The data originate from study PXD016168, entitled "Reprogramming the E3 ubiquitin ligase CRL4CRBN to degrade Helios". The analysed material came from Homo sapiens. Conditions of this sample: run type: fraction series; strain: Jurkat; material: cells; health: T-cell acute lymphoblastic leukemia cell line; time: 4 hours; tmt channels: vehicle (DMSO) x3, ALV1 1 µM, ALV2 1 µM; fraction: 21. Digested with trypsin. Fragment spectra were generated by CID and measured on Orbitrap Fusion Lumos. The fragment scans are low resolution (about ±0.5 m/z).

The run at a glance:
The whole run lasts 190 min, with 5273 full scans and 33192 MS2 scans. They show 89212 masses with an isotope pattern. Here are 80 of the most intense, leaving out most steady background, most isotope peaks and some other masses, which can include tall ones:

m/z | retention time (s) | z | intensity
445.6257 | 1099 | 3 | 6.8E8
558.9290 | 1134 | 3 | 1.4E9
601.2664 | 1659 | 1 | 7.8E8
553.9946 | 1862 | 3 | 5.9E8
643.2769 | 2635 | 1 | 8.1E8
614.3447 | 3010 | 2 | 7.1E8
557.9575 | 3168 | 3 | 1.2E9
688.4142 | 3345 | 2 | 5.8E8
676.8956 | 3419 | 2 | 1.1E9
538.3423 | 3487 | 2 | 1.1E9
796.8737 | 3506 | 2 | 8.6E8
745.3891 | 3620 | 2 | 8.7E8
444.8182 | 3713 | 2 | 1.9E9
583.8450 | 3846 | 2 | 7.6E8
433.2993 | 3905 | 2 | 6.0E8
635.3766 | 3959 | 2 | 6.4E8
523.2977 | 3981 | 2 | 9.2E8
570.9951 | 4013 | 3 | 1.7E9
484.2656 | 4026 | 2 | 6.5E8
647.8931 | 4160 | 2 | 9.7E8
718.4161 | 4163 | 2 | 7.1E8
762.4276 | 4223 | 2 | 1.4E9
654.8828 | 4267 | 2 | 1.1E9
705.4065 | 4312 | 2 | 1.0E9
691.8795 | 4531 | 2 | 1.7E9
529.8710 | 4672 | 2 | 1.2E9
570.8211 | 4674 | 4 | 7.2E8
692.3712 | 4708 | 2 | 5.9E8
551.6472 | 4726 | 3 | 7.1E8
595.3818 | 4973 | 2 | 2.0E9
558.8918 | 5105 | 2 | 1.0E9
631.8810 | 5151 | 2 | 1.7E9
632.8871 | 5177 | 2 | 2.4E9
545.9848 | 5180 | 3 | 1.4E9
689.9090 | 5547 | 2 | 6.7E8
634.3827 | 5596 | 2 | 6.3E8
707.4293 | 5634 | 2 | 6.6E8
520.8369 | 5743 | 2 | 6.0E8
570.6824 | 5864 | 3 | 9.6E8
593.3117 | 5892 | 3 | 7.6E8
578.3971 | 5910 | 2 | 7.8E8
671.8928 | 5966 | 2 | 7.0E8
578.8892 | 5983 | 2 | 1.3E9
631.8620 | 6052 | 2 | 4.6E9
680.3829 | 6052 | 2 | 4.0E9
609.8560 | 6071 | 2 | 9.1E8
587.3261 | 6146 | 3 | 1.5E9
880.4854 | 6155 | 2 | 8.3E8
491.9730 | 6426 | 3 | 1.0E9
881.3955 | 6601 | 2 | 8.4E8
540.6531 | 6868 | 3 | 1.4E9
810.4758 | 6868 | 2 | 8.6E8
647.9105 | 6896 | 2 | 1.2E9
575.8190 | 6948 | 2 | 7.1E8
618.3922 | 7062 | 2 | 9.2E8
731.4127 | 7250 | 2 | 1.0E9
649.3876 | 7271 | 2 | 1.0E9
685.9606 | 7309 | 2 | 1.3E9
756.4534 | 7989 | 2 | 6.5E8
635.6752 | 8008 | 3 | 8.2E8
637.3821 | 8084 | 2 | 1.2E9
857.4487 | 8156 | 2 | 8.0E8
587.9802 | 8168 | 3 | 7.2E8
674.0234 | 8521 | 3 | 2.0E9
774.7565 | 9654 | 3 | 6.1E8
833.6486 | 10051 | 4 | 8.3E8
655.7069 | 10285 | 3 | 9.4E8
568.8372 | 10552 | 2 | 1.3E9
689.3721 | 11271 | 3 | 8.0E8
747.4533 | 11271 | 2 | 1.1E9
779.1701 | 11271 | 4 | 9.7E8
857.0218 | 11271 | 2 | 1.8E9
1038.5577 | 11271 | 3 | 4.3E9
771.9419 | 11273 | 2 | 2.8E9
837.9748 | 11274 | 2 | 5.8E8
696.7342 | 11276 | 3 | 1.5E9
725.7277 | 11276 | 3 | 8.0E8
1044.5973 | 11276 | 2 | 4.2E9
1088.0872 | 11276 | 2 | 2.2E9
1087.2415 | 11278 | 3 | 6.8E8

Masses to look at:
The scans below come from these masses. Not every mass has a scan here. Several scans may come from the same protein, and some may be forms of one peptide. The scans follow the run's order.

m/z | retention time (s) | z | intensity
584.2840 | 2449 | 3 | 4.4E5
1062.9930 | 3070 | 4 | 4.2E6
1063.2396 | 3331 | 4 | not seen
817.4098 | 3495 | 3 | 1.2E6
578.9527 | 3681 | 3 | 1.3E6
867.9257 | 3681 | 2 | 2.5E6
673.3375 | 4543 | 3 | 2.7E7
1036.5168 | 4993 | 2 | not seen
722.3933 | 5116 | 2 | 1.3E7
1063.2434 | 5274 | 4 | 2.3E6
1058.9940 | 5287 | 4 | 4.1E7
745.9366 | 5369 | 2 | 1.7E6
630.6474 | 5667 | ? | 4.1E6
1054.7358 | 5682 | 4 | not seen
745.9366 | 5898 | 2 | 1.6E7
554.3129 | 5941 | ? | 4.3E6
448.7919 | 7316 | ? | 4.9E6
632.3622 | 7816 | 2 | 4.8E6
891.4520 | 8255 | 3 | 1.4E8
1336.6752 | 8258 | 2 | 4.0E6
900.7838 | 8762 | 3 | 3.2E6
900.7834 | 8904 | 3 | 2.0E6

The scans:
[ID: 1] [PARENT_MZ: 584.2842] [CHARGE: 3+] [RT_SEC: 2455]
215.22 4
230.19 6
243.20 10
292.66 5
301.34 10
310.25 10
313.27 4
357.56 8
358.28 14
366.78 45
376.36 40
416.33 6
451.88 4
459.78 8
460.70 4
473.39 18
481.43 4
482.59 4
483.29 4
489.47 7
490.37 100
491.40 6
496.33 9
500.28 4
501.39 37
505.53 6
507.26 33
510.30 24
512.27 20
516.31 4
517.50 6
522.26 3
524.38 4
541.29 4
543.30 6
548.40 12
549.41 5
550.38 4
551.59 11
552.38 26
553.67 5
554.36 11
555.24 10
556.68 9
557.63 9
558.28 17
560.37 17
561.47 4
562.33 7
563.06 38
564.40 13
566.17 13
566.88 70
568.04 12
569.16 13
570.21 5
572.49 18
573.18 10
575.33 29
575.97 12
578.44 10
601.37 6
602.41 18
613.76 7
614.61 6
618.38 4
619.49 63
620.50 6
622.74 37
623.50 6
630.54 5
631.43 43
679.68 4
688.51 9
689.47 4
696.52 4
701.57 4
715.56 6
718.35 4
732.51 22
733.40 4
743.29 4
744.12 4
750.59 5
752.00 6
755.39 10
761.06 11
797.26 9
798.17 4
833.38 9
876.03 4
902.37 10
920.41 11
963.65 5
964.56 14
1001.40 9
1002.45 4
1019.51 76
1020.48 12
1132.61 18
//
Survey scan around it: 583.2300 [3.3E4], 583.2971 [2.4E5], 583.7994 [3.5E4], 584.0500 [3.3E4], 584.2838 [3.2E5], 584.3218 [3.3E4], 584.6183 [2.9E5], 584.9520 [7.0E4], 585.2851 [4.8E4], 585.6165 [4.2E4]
Peptide call: TEEM(+15.99)PNDSVLENK(+229.16)
Probability correct: 99%
Other contenders: none
Protein: Nuclear autoantigenic sperm protein (NASP, P49321)
Peak annotations: 310.25: y3++ | 366.78: y4++ | 376.36: y1+ | 416.33: y5++ | 473.39: y2-NH3+ | 490.37: y2+ | 491.40: y2+ 13C | 501.39: b9-H2O++ | 507.26: b4+ | 510.30: b9++ | 517.50: y7++ | 566.88: b10++ | 578.44: precursor-H2O+++ | 602.41: y3-NH3+ | 619.49: y3+ | 620.50: y3+ 13C | 622.74: y9++ or b11-H2O++ | 631.43: b11++ | 688.51: b12++ | 696.52: y10++ | 718.35: b6+ | 732.51: y4+ | 733.40: y4+ 13C | 761.06: y11++ | 833.38: b7+ | 902.37: b8-H2O+ | 920.41: b8+ | 1019.51: b9+ | 1020.48: b9+ 13C | 1132.61: b10+

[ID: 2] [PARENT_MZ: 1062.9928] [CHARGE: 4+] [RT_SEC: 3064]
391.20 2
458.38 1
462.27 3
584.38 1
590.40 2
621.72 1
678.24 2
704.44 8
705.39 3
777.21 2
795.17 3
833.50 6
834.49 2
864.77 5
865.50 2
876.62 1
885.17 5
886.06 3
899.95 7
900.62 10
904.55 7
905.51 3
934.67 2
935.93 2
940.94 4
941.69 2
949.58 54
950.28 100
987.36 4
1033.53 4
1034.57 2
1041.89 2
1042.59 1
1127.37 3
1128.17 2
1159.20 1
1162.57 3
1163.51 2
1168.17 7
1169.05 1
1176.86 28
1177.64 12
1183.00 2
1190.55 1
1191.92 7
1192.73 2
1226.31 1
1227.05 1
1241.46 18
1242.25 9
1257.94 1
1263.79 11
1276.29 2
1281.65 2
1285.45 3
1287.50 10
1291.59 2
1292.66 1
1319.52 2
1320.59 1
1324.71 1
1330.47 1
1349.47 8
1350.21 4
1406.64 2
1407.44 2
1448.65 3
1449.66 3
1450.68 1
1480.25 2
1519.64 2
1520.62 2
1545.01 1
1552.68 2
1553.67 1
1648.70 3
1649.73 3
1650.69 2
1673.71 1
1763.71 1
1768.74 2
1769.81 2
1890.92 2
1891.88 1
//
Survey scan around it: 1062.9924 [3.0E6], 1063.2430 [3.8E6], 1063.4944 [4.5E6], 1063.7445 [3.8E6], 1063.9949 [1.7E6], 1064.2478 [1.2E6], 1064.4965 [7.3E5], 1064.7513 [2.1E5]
Peptide call: (+229.16)-AK(+229.16)QEPEVNGGSGDAVPSGNEVSENM(+15.99)EEEAENQAESR
Probability correct: 99%
Other contenders: none
Protein: Nuclear autoantigenic sperm protein (NASP, P49321)
Peak annotations: 462.27: y4+ | 704.44: y6+ | 705.39: y6+ 13C | 833.50: y7+ | 834.49: y7+ 13C | 864.77: b13++ | 885.17: y15++ | 904.55: y8+ | 905.51: y8+ 13C | 949.58: b15++ | 1033.53: y9+ | 1034.57: y9+ 13C | 1041.89: b17++ | 1127.37: b19++ | 1162.57: y10+ | 1163.51: y10+ 13C | 1176.86: y21++ | 1191.92: b20++ | 1241.46: b21++ | 1349.47: b23++ | 1552.68: y13+ | 1553.67: y13+ 13C

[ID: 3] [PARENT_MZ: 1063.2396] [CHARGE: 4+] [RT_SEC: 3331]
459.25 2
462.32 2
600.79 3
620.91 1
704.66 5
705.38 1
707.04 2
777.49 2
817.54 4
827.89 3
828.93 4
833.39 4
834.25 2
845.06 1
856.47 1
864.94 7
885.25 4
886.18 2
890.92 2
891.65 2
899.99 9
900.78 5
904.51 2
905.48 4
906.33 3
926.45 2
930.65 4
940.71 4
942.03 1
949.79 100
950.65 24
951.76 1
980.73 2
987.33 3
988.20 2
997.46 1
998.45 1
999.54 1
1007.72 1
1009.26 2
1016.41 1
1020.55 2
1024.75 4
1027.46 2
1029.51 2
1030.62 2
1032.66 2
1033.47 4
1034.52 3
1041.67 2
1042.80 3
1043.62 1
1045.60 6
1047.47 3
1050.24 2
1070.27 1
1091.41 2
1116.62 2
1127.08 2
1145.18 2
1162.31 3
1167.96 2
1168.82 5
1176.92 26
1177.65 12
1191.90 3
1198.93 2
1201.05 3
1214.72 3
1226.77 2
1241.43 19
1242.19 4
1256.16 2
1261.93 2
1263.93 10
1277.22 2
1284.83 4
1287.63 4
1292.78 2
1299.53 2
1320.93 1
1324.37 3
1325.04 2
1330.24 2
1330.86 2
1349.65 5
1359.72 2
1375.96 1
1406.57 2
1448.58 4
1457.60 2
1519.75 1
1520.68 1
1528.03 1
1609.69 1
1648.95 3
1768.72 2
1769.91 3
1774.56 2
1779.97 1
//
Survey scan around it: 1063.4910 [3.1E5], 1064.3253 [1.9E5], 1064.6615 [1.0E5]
Peptide call: (+229.16)-AK(+229.16)QEPEVNGGSGDAVPSGNEVSEN(+0.98)M(+15.99)EEEAENQAESR
Probability correct: 35%
Other contenders: (+229.16)-AK(+229.16)QEPEVNGGSGDAVPSGN(+0.98)EVSENM(+15.99)EEEAENQAESR 25%; (+229.16)-AK(+229.16)QEPEVN(+0.98)GGSGDAVPSGNEVSENM(+15.99)EEEAENQAESR 20%; (+229.16)-AK(+229.16)QEPEVNGGSGDAVPSGNEVSENM(+15.99)EEEAEN(+0.98)QAESR 5%
The doubt is over which residue is modified.
Protein: Nuclear autoantigenic sperm protein (NASP, P49321)
Peak annotations for the leading candidate: 777.49: y13++ | 833.39: y7+ | 834.25: y7+ 13C | 899.99: b14++ | 904.51: y8+ | 949.79: b15++ | 1033.47: y9+ | 1034.52: y9+ 13C | 1041.67: b17++ | 1176.92: y21++ | 1191.90: b20++ | 1241.43: b21++ | 1284.83: b22++ | 1448.58: y28++

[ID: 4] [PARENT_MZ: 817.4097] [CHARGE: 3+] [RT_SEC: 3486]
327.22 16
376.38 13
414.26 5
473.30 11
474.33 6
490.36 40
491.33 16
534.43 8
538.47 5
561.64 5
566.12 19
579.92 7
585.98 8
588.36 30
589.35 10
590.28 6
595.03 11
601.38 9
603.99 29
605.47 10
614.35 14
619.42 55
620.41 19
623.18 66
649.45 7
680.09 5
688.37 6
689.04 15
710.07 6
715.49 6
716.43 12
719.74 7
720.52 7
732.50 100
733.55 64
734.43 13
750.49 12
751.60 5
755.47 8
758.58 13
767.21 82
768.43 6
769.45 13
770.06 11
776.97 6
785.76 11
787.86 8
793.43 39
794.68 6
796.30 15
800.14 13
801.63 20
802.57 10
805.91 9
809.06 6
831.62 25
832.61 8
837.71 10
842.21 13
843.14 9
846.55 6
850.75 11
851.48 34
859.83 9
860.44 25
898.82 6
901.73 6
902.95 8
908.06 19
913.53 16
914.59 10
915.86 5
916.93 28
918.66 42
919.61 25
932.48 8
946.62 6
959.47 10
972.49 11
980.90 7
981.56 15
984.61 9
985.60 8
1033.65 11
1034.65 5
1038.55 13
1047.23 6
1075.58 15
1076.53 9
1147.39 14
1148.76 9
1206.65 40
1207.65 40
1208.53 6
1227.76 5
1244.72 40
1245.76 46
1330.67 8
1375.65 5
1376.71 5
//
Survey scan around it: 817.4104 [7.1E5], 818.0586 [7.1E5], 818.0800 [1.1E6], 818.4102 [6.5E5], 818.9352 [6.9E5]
Against scan 1, the neutral mass is about 699.38 Da heavier. Shared peaks include scan 1's y1+, y2+, y3+ and y4+. Shifted by that mass: that scan's b4+ to 1206.65 (b8+ here).
Peptide call: ENDK(+229.16)TEEMPNDSVLENK(+229.16)
Probability correct: 99%
Other contenders: none
Protein: Nuclear autoantigenic sperm protein (NASP, P49321)
Peak annotations: 376.38: y1+ | 473.30: y2-NH3+ | 490.36: y2+ | 491.33: y2+ 13C | 538.47: b7++ | 595.03: b8-H2O++ | 601.38: y3-H2O+ | 603.99: b8++ | 619.42: y3+ | 620.41: y3+ 13C | 623.18: y9++ | 715.49: y4-NH3+ | 716.43: b4+ | 732.50: y4+ | 767.21: b11++ | 801.63: b12-H2O++ | 831.62: y5+ | 832.61: y5+ 13C | 918.66: y6+ | 919.61: y6+ 13C | 946.62: b6+ | 1033.65: y7+ | 1034.65: y7+ 13C | 1075.58: b7+ | 1076.53: b7+ 13C | 1206.65: b8+ | 1244.72: y9+ | 1375.65: y10+ | 1376.71: y10+ 13C

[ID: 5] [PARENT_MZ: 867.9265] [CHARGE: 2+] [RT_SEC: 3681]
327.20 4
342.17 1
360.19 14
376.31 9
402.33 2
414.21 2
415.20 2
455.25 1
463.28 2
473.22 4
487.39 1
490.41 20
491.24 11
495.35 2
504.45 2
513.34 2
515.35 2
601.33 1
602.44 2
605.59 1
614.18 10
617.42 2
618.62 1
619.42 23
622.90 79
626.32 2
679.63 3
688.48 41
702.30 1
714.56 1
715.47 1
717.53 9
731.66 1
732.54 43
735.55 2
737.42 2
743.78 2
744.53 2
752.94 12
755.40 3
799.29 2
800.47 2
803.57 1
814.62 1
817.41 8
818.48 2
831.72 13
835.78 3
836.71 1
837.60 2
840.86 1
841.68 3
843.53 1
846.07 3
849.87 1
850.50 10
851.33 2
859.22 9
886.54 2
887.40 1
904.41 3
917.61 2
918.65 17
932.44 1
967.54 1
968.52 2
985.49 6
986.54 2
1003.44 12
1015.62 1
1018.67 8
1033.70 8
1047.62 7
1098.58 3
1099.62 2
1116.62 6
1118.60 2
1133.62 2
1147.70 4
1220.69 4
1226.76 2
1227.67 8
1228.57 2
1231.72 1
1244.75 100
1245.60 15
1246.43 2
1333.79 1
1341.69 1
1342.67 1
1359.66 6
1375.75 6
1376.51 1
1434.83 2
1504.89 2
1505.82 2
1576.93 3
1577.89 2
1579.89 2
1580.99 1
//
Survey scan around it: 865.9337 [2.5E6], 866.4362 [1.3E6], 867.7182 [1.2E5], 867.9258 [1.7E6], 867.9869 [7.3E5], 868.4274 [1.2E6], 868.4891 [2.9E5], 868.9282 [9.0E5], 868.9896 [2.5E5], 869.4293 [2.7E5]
Compared with scan 1, this peptide measures about 15.99 Da lighter. Shared peaks include that scan's y1+, y2+, y3+ and y4+. Shifted by that mass: that scan's b4+ to 491.24, b7+ to 817.41, b8+ to 904.41, b9+ to 1003.44, b10+ to 1116.62.
Peptide call: TEEMPNDSVLENK(+229.16)
Probability correct: 99%
Other contenders: none
Protein: Nuclear autoantigenic sperm protein (NASP, P49321)
Peak annotations: 360.19: b3+ | 376.31: y1+ | 463.28: a4+ | 473.22: b4-H2O+ | 490.41: y2+ | 491.24: b4+ | 602.44: y3-NH3+ | 614.18: y9-H2O++ | 619.42: y3+ | 622.90: y9++ | 688.48: y10++ | 732.54: y4+ | 752.94: y11++ | 817.41: b7+ | 818.48: b7+ 13C | 831.72: y5+ | 859.22: precursor-H2O++ | 886.54: b8-H2O+ | 904.41: b8+ | 918.65: y6+ | 985.49: b9-H2O+ | 1003.44: b9+ | 1033.70: y7+ | 1098.58: b10-H2O+ | 1116.62: b10+ | 1147.70: y8+ | 1226.76: y9-H2O+ | 1227.67: b11-H2O+ or y9-NH3+ | 1244.75: y9+ | 1359.66: b12+ | 1375.75: y10+

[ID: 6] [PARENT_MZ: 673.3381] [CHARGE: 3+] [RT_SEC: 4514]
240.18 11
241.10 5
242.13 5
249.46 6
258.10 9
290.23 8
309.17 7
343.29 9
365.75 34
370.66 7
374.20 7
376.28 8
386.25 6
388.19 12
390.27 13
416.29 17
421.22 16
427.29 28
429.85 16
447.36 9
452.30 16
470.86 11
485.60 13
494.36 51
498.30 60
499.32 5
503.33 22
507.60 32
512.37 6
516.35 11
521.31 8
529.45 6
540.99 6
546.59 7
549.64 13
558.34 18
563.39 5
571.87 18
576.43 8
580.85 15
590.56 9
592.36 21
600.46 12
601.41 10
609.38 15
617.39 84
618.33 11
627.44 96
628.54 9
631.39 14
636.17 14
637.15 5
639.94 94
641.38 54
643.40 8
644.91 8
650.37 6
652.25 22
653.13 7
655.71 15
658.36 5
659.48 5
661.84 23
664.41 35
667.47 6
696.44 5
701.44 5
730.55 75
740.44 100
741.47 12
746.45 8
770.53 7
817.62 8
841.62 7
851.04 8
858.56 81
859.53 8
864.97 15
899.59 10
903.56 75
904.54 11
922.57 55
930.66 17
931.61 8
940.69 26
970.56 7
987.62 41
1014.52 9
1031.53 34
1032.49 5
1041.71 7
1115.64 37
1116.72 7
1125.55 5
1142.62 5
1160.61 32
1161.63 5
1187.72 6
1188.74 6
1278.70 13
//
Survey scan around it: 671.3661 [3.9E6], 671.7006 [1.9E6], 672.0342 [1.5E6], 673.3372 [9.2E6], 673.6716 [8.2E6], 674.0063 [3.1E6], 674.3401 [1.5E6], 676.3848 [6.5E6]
Peptide call: (+229.16)-C(+57.02)LNLQEQYLEAHDR
Probability correct: 99%
Other contenders: none
Protein: Nuclear autoantigenic sperm protein (NASP, P49321)
Peak annotations: 290.23: y2+ | 390.27: b1+ | 427.29: y3+ | 452.30: y7++ | 494.36: b6++ | 498.30: y4+ | 499.32: y4+ 13C | 503.33: b2+ | 516.35: y8++ | 558.34: b7++ | 571.87: y9-H2O++ | 580.85: y9++ | 600.46: b3-NH3+ | 609.38: y5-H2O+ | 617.39: b3+ | 618.33: b3+ 13C | 627.44: y5+ | 628.54: y5+ 13C | 639.94: b8++ | 644.91: y10++ | 696.44: b9++ | 701.44: y11++ | 730.55: b4+ | 740.44: y6+ | 741.47: y6+ 13C | 841.62: b5-NH3+ | 858.56: b5+ | 859.53: b5+ 13C | 864.97: b12++ | 903.56: y7+ | 904.54: y7+ 13C | 922.57: b13++ | 970.56: b6-NH3+ | 987.62: b6+ | 1014.52: y8-NH3+ | 1031.53: y8+ | 1032.49: y8+ 13C | 1115.64: b7+ | 1116.72: b7+ 13C | 1142.62: y9-H2O+ | 1160.61: y9+ | 1161.63: y9+ 13C | 1278.70: b8+

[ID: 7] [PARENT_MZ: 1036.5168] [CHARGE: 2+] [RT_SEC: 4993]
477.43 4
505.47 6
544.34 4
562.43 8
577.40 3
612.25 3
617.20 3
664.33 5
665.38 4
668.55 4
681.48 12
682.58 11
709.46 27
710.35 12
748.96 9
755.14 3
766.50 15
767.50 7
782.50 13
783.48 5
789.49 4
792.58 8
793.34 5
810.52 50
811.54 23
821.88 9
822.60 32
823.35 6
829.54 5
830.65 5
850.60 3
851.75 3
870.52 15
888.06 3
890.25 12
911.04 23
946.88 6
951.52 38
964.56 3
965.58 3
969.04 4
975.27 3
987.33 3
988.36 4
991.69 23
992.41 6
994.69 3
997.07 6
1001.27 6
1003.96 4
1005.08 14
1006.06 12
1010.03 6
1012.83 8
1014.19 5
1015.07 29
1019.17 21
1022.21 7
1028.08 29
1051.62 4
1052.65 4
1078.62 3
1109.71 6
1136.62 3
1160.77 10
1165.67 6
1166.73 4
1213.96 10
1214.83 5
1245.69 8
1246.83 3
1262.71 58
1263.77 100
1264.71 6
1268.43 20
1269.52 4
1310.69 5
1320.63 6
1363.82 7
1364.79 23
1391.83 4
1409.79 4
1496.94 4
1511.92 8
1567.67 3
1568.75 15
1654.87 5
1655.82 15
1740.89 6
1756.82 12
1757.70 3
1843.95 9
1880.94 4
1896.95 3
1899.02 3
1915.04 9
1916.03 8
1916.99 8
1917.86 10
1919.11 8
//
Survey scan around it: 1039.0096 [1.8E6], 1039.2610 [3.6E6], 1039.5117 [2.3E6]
Peptide call: (+229.16)-STSGFTPGGGGSSVSMIASR
Probability correct: 99%
Other contenders: none
Protein: Nuclear autoantigenic sperm protein (NASP, P49321)
Peak annotations: 477.43: a3+ | 505.47: b3+ | 544.34: b4-H2O+ | 562.43: b4+ | 577.40: y5+ | 664.33: y6+ | 681.48: a5+ | 709.46: b5+ | 710.35: b5+ 13C | 782.50: a6+ | 792.58: b6-H2O+ | 810.52: b6+ | 811.54: b6+ 13C | 850.60: y8+ | 964.56: b8+ | 994.69: y10+ | 1051.62: y11+ | 1078.62: b10+ | 1165.67: y13+ | 1166.73: y13+ 13C | 1245.69: y14-NH3+ | 1246.83: y14-NH3+ 13C | 1262.71: y14+ | 1363.82: y15+ | 1654.87: y18+

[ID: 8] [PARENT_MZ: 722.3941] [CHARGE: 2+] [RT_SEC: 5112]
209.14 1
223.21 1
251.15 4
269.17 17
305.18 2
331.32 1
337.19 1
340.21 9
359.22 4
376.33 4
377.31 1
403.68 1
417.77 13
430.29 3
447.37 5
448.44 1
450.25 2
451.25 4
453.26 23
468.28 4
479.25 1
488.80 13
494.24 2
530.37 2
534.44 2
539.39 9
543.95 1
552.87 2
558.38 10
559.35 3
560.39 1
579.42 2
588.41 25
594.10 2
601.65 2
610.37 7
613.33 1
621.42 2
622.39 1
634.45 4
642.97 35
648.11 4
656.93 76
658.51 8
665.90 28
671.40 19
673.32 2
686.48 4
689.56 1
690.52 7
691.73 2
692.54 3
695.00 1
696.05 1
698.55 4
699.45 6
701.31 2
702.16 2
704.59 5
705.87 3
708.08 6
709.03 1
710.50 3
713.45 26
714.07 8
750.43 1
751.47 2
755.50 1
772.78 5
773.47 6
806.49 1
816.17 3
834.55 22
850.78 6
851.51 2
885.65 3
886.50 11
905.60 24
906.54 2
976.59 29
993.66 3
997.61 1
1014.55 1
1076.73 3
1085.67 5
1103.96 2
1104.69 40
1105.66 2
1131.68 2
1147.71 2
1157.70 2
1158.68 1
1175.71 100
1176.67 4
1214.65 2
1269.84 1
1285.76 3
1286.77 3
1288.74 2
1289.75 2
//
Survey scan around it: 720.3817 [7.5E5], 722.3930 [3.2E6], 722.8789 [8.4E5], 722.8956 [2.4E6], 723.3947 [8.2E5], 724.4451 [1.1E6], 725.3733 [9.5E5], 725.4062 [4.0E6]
Peptide call: (+229.16)-EAQLYAAQAHL
Probability correct: 99%
Other contenders: none
Protein: Nuclear autoantigenic sperm protein (NASP, P49321)
Peak annotations: 251.15: y2-H2O+ | 269.17: y2+ | 340.21: y3+ | 359.22: b1+ | 430.29: b2+ | 451.25: y4-NH3+ | 468.28: y4+ | 539.39: y5+ | 558.38: b3+ | 559.35: b3+ 13C | 610.37: y6+ | 656.93: b10++ | 671.40: b4+ | 713.45: precursor-H2O++ | 773.47: y7+ | 834.55: b5+ | 886.50: y8+ | 905.60: b6+ | 906.54: b6+ 13C | 976.59: b7+ | 1076.73: a8+ | 1085.67: y10+ | 1104.69: b8+ | 1105.66: b8+ 13C | 1175.71: b9+ | 1176.67: b9+ 13C

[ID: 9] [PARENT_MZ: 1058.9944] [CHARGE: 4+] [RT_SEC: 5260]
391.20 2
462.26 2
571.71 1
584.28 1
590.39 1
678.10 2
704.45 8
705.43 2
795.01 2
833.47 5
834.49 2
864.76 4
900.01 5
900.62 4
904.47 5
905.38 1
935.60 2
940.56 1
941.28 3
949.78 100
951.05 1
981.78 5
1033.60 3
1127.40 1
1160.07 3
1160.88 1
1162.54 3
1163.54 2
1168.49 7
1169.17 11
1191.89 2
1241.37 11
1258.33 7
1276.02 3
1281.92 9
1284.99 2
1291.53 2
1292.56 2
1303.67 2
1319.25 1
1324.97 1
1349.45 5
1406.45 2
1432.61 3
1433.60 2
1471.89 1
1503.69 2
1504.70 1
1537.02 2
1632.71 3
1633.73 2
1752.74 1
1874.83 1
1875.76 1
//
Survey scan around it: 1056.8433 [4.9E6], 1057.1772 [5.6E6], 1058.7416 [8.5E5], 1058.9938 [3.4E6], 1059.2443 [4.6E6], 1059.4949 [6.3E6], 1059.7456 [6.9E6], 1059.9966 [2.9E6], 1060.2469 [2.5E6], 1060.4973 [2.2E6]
Relative to scan 2, the neutral mass is about 15.99 Da lighter. Shared peaks include scan 2's b21++, b23++, y4+, y6+, y7+, y8+, y9+ and y10+. Shifted by that mass, divided by the ion's charge: scan 2's y21++ to 1168.49.
Peptide call: (+229.16)-AK(+229.16)QEPEVNGGSGDAVPSGNEVSENMEEEAENQAESR
Probability correct: 99%
Other contenders: none
Protein: Nuclear autoantigenic sperm protein (NASP, P49321)
Peak annotations: 391.20: y3+ | 462.26: y4+ | 590.39: y5+ | 704.45: y6+ | 705.43: y6+ 13C | 833.47: y7+ | 834.49: y7+ 13C | 864.76: b13++ | 900.01: b14++ | 904.47: y8+ | 905.38: y8+ 13C | 949.78: b15++ | 1033.60: y9+ | 1162.54: y10+ | 1163.54: y10+ 13C | 1168.49: y21++ | 1191.89: b20++ | 1241.37: b21++ | 1281.92: b33+++ | 1284.99: b22++ | 1349.45: b23++ | 1752.74: y15+

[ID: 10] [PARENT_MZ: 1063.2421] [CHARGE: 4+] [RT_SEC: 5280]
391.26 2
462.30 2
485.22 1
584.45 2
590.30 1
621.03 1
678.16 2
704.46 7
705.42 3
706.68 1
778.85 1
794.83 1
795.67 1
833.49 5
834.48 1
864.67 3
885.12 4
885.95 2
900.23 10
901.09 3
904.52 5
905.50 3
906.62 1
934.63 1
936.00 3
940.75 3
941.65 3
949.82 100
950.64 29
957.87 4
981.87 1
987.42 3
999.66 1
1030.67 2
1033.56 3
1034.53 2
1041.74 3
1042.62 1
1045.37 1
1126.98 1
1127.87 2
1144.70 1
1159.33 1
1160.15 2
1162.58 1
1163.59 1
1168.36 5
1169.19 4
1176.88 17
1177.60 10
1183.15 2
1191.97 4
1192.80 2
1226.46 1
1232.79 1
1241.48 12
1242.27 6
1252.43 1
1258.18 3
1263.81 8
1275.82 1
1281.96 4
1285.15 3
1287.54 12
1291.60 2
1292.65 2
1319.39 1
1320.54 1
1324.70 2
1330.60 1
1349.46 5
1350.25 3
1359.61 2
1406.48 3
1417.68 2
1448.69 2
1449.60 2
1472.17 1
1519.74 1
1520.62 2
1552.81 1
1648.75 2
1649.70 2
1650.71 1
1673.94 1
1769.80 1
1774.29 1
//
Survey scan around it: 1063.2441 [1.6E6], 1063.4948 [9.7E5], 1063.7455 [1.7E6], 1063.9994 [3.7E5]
Peptide call: (+229.16)-AK(+229.16)QEPEVN(+0.98)GGSGDAVPSGNEVSENM(+15.99)EEEAENQAESR
Probability correct: 40%
Other contenders: (+229.16)-AK(+229.16)QEPEVNGGSGDAVPSGN(+0.98)EVSENM(+15.99)EEEAENQAESR 15%; (+229.16)-AK(+229.16)QEPEVNGGSGDAVPSGNEVSEN(+0.98)M(+15.99)EEEAENQAESR 5%
The doubt is over which residue is modified.
Protein: Nuclear autoantigenic sperm protein (NASP, P49321), if the peptide is right
Peak annotations for the leading candidate: 391.26: y3+ | 462.30: y4+ | 704.46: y6+ | 705.42: y6+ 13C | 833.49: y7+ | 834.48: y7+ 13C | 885.12: y15++ | 900.23: b14++ or b23+++ | 904.52: y8+ | 905.50: y8+ 13C | 949.82: b15++ | 1033.56: y9+ | 1034.53: y9+ 13C | 1176.88: y21++ | 1241.48: b21++ | 1285.15: b22++ | 1291.60: y11+ | 1292.65: y11+ 13C

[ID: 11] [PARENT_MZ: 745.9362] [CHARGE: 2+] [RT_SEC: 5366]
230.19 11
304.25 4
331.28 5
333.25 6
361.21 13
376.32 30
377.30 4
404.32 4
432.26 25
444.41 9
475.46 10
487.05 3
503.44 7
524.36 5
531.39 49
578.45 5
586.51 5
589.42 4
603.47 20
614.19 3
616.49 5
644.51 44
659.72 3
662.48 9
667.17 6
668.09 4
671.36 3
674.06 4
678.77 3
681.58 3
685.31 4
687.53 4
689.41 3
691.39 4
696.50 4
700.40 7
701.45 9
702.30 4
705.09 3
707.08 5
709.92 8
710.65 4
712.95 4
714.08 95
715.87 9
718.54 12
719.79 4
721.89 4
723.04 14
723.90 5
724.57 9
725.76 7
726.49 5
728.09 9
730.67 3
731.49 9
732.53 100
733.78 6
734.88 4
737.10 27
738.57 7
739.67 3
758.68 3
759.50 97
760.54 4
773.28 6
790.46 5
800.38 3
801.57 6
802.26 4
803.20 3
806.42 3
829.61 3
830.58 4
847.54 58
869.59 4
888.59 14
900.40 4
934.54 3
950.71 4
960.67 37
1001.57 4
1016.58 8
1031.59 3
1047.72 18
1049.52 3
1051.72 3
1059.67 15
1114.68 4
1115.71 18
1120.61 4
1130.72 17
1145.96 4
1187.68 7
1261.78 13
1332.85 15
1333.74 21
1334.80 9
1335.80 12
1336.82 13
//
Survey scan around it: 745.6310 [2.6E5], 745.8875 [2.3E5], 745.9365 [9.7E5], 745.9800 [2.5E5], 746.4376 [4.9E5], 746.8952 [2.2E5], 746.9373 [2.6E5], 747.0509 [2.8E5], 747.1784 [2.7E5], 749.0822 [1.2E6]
Peptide call: (+229.16)-MAVLN(+0.98)EQVK(+229.16)
Probability correct: 99%
Other contenders: none
Protein: Nuclear autoantigenic sperm protein (NASP, P49321)
Peak annotations: 333.25: a1+ | 361.21: b1+ | 376.32: y1+ | 377.30: y1+ 13C | 404.32: a2+ | 432.26: b2+ | 475.46: y2+ | 503.44: a3+ | 531.39: b3+ | 586.51: y3-NH3+ | 603.47: y3+ | 616.49: a4+ | 644.51: b4+ | 731.49: a5+ | 732.53: y4+ | 737.10: precursor-H2O++ | 759.50: b5+ | 760.54: b5+ 13C | 829.61: y5-H2O+ | 830.58: y5-NH3+ | 847.54: y5+ | 888.59: b6+ | 960.67: y6+ | 1016.58: b7+ | 1059.67: y7+ | 1115.71: b8+ | 1130.72: y8+

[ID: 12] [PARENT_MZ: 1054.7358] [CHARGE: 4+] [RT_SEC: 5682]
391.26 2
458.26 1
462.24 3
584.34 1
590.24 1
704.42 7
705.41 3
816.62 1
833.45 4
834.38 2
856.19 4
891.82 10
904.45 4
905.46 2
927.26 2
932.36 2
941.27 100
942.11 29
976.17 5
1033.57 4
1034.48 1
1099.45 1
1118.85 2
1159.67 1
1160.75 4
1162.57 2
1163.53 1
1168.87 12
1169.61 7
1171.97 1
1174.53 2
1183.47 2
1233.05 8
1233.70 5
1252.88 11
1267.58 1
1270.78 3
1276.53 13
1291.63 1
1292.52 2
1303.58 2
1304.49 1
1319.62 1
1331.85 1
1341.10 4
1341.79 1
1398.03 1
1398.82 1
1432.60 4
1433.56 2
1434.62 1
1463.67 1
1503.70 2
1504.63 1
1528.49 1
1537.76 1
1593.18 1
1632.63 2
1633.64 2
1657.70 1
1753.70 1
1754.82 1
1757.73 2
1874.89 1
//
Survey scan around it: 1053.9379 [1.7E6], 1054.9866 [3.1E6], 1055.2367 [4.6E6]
Against scan 9, this peptide measures about 17.03 Da lighter. The peaks in common include that scan's y4+, y6+, y7+, y8+, y9+ and y21++. Moved by the same mass, divided by the ion's charge: that scan's b13++ to 856.19, b14++ to 891.82, b15++ to 941.27, b20++ to 1183.47, b22++ to 1276.53.
Peptide call: (+229.16)-AK(+229.16)QEPEVN(-17.03)GGSGDAVPSGNEVSENMEEEAENQAESR
Probability correct: 55%
Other contenders: none
Protein: Nuclear autoantigenic sperm protein (NASP, P49321), if the peptide is right
Peak annotations: 462.24: y4+ | 704.42: y6+ | 705.41: y6+ 13C | 833.45: y7+ | 834.38: y7+ 13C | 856.19: b13++ | 891.82: b14++ | 904.45: y8+ | 905.46: y8+ 13C | 941.27: b15++ | 1033.57: y9+ | 1034.48: y9+ 13C | 1118.85: b19++ | 1168.87: y21++ | 1183.47: b20++ | 1276.53: b22++

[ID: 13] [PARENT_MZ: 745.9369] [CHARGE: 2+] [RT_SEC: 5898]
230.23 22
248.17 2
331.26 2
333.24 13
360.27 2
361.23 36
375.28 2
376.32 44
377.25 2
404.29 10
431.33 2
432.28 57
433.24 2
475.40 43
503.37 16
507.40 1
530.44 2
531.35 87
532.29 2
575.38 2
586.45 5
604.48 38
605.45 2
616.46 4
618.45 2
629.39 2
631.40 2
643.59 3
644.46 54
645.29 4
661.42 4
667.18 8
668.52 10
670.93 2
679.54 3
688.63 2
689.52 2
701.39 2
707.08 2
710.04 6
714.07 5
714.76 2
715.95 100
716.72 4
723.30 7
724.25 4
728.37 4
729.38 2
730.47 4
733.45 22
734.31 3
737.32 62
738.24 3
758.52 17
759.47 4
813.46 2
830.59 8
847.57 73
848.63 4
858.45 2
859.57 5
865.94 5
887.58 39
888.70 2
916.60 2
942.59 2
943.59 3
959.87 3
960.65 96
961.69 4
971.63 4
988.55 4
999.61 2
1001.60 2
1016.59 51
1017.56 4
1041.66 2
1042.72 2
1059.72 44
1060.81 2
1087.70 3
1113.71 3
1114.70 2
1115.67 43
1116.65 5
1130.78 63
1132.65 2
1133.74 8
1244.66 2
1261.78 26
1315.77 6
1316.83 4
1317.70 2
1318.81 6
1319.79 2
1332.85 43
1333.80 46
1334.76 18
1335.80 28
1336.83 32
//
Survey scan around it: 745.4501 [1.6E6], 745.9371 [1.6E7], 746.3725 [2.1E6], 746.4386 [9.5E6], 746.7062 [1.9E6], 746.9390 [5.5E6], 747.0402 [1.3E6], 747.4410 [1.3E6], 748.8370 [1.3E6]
The same precursor as scan 11, but 9 min later. A modification may sit on another residue here, which would move the fragments between the two sites. The peaks in common include scan 11's b7+, b8+, y1+, y2+, y5+, y6+, y7+ and y8+.
Peptide call: (+229.16)-MAVLNEQ(+0.98)VK(+229.16)
Probability correct: 99%
Other contenders: none
Protein: Nuclear autoantigenic sperm protein (NASP, P49321)
Peak annotations: 333.24: a1+ | 361.23: b1+ | 376.32: y1+ | 377.25: y1+ 13C | 404.29: a2+ | 432.28: b2+ | 433.24: b2+ 13C | 475.40: y2+ | 503.37: a3+ | 530.44: y7++ | 531.35: b3+ | 532.29: b3+ 13C | 586.45: y3-H2O+ | 604.48: y3+ | 605.45: y3+ 13C | 616.46: a4+ | 644.46: b4+ | 645.29: b4+ 13C | 730.47: a5+ | 733.45: y4+ | 734.31: y4+ 13C | 737.32: precursor-H2O++ | 758.52: b5+ | 759.47: b5+ 13C | 830.59: y5-NH3+ | 847.57: y5+ | 848.63: y5+ 13C | 859.57: a6+ | 887.58: b6+ | 888.70: b6+ 13C | 943.59: y6-NH3+ | 960.65: y6+ | 961.69: y6+ 13C | 988.55: a7+ | 1016.59: b7+ | 1017.56: b7+ 13C | 1059.72: y7+ | 1060.81: y7+ 13C | 1087.70: a8+ | 1113.71: y8-NH3+ | 1114.70: y8-NH3+ 13C | 1115.67: b8+ | 1116.65: b8+ 13C | 1130.78: y8+

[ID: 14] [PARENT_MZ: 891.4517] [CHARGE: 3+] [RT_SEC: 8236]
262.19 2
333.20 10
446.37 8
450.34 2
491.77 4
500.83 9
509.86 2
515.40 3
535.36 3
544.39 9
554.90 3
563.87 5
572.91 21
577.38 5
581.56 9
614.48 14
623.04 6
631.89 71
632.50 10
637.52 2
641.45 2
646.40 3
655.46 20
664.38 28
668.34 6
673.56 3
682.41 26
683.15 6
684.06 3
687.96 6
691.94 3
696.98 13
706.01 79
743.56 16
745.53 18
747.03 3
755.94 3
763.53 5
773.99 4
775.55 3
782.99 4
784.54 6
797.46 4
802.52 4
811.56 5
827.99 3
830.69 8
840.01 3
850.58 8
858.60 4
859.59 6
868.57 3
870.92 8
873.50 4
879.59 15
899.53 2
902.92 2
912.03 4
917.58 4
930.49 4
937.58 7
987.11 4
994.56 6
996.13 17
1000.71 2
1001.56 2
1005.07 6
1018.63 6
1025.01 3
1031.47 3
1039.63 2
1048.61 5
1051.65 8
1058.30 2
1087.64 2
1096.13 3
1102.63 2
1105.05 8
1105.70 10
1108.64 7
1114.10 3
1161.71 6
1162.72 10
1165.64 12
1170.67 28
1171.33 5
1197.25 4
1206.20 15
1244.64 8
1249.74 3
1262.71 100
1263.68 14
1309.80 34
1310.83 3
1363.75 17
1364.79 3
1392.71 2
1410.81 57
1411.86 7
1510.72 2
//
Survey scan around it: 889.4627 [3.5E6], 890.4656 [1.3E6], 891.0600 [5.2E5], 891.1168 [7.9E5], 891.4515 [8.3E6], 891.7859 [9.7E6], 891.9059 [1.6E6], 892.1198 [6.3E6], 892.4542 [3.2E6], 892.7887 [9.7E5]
Relative to scan 7, the neutral mass is about 600.31 Da heavier. Shared peaks include that scan's y5+, y6+, y8+, y10+, y11+, y13+, y14+ and y15+. Shifted by that mass: that scan's b3+ to 1105.70 (b9+ here), b4+ to 1162.72 (b10+ here), b5+ to 1309.80 (b11+ here), b6+ to 1410.81 (b12+ here).
Peptide call: (+229.16)-ATLVESSTSGFTPGGGGSSVSMIASR
Probability correct: 99%
Other contenders: none
Protein: Nuclear autoantigenic sperm protein (NASP, P49321)
Peak annotations: 262.19: y2+ | 333.20: y3+ | 446.37: y4+ | 515.40: b3+ | 554.90: y12++ | 577.38: y5+ | 614.48: b4+ | 631.89: y14++ | 646.40: y6-H2O+ | 655.46: b11++ | 664.38: y6+ | 682.41: y15++ | 706.01: b12++ | 743.56: b5+ | 745.53: b13-H2O++ or y7-H2O+ | 755.94: y16++ | 763.53: y7+ | 782.99: b14++ | 784.54: y17++ | 811.56: b15++ | 827.99: y18++ | 830.69: b6+ | 840.01: b16++ | 850.58: y8+ | 868.57: b17++ | 912.03: b18++ | 917.58: b7+ | 937.58: y9+ | 994.56: y10+ | 996.13: b20-H2O++ | 1000.71: b8-H2O+ | 1005.07: b20++ | 1018.63: b8+ | 1048.61: b21++ | 1051.65: y11+ | 1087.64: b9-H2O+ | 1105.05: b22-H2O++ | 1105.70: b9+ | 1108.64: y12+ | 1114.10: b22++ | 1162.72: b10+ | 1165.64: y13+ | 1170.67: b23++ | 1206.20: b24++ | 1244.64: y14-H2O+ | 1249.74: b25++ | 1262.71: y14+ | 1263.68: y14+ 13C | 1309.80: b11+ | 1310.83: b11+ 13C | 1363.75: y15+ | 1364.79: y15+ 13C | 1410.81: b12+ | 1411.86: b12+ 13C | 1510.72: y16+

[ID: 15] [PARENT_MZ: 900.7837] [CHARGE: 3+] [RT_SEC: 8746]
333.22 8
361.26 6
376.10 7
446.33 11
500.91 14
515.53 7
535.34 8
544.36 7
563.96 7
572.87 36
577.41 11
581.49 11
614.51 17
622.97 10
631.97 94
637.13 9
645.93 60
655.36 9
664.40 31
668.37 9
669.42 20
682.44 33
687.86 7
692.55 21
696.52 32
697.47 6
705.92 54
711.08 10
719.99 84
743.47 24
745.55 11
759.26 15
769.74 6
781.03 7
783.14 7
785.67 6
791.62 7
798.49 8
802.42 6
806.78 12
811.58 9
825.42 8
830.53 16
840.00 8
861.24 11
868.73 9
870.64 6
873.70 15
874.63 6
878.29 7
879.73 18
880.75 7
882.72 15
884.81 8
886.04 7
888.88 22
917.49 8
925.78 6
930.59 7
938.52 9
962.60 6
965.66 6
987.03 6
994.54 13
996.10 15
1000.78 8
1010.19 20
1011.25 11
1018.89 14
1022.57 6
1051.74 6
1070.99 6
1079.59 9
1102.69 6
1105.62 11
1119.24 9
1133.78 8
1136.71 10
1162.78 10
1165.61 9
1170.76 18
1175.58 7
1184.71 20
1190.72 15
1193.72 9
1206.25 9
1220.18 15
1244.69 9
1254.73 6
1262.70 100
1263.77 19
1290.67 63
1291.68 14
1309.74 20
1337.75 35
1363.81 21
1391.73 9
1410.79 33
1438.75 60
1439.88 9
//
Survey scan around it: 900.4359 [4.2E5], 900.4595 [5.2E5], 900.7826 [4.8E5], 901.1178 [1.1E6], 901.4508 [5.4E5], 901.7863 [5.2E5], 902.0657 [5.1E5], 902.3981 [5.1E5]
Peptide call: unassigned

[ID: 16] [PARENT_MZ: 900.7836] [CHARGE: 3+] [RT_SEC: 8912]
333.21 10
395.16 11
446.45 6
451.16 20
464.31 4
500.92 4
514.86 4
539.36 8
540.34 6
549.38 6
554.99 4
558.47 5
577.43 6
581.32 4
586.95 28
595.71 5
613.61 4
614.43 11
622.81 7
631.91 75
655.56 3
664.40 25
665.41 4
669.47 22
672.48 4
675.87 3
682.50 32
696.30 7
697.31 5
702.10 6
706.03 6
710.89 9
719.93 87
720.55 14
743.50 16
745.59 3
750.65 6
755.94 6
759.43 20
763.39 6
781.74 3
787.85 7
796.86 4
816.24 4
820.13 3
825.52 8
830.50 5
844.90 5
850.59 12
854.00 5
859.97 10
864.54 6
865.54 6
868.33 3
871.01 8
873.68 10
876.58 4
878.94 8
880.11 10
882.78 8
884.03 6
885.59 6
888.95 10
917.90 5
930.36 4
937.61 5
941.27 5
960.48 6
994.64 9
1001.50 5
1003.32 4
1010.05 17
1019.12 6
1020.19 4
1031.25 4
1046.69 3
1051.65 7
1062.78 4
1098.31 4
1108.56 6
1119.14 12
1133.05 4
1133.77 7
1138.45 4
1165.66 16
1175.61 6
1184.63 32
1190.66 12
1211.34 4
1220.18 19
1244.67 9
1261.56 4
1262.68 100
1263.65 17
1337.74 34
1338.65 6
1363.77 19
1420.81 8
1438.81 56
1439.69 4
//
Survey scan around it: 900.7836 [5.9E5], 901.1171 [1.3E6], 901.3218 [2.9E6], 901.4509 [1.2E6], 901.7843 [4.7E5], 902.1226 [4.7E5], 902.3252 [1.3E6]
Peptide call: (+229.16)-ATLVESSTS(+27.99)GFTPGGGGSSVSMIASR
Probability correct: 30%
Other contenders: (+229.16)-ATLVESST(+27.99)SGFTPGGGGSSVSMIASR 30%; (+229.16)-ATLVESS(+27.99)TSGFTPGGGGSSVSMIASR 20%
The doubt is over which residue is modified.
Protein: Nuclear autoantigenic sperm protein (NASP, P49321)
Peak annotations for the leading candidate: 333.21: y3+ | 446.45: y4+ | 577.43: y5+ | 614.43: b4+ | 631.91: y14++ | 664.40: y6+ | 665.41: y6+ 13C | 669.47: b11++ | 682.50: y15++ | 719.93: b12++ | 743.50: b5+ | 755.94: y16++ | 759.43: b13-H2O++ | 763.39: y7+ | 825.52: b15++ | 830.50: b6+ | 850.59: y8+ | 854.00: b16++ | 873.68: b17-H2O++ | 882.78: b17++ | 937.61: y9+ | 994.64: y10+ | 1010.05: b20-H2O++ | 1019.12: b20++ | 1051.65: y11+ | 1108.56: y12+ | 1119.14: b22-H2O++ | 1133.77: b9+ | 1165.66: y13+ | 1184.63: b23++ | 1190.66: b10+ | 1220.18: b24++ | 1244.67: y14-H2O+ | 1262.68: y14+ | 1337.74: b11+ | 1338.65: b11+ 13C | 1363.77: y15+ | 1420.81: b12-H2O+ | 1438.81: b12+ | 1439.69: b12+ 13C

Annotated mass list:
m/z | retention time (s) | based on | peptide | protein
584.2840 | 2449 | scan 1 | TEEM(+15.99)PNDSVLENK(+229.16) | NASP
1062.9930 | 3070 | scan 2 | (+229.16)-AK(+229.16)QEPEVNGGSGDAVPSGNEVSENM(+15.99)EEEAENQAESR | NASP
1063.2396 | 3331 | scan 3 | (+229.16)-AK(+229.16)QEPEVNGGSGDAVPSGNEVSEN(+0.98)M(+15.99)EEEAENQAESR (site uncertain) | NASP
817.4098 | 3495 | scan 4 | ENDK(+229.16)TEEMPNDSVLENK(+229.16) | NASP
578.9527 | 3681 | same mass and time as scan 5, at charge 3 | TEEMPNDSVLENK(+229.16) | NASP
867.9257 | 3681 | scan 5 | TEEMPNDSVLENK(+229.16) | NASP
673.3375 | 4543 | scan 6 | (+229.16)-C(+57.02)LNLQEQYLEAHDR | NASP
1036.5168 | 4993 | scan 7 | (+229.16)-STSGFTPGGGGSSVSMIASR | NASP
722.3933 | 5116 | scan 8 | (+229.16)-EAQLYAAQAHL | NASP
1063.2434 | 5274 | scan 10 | (+229.16)-AK(+229.16)QEPEVN(+0.98)GGSGDAVPSGNEVSENM(+15.99)EEEAENQAESR (only a guess) | NASP, if the peptide is right
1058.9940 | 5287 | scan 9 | (+229.16)-AK(+229.16)QEPEVNGGSGDAVPSGNEVSENMEEEAENQAESR | NASP
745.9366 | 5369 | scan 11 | (+229.16)-MAVLN(+0.98)EQVK(+229.16) | NASP
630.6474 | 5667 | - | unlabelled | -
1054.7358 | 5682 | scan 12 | (+229.16)-AK(+229.16)QEPEVN(-17.03)GGSGDAVPSGNEVSENMEEEAENQAESR (uncertain) | NASP, if the peptide is right
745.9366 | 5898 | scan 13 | (+229.16)-MAVLNEQ(+0.98)VK(+229.16) | NASP
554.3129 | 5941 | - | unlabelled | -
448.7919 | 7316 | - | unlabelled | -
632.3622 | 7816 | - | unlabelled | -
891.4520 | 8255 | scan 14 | (+229.16)-ATLVESSTSGFTPGGGGSSVSMIASR | NASP
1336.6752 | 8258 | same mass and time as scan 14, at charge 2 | (+229.16)-ATLVESSTSGFTPGGGGSSVSMIASR | NASP
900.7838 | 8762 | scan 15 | unlabelled | -
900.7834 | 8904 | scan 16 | (+229.16)-ATLVESSTS(+27.99)GFTPGGGGSSVSMIASR (site uncertain) | NASP

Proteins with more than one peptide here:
- Scans 1, 2, 3, 4, 5, 6, 7, 8, 9, 11, 13, 14 and 16: 8 peptides of Nuclear autoantigenic sperm protein (NASP, P49321). These scans cover residues 486-502, 536-546, 568-581, 618-626, 672-697 and 735-770 of its 788 residues. Scans 10 and 12 may belong here too.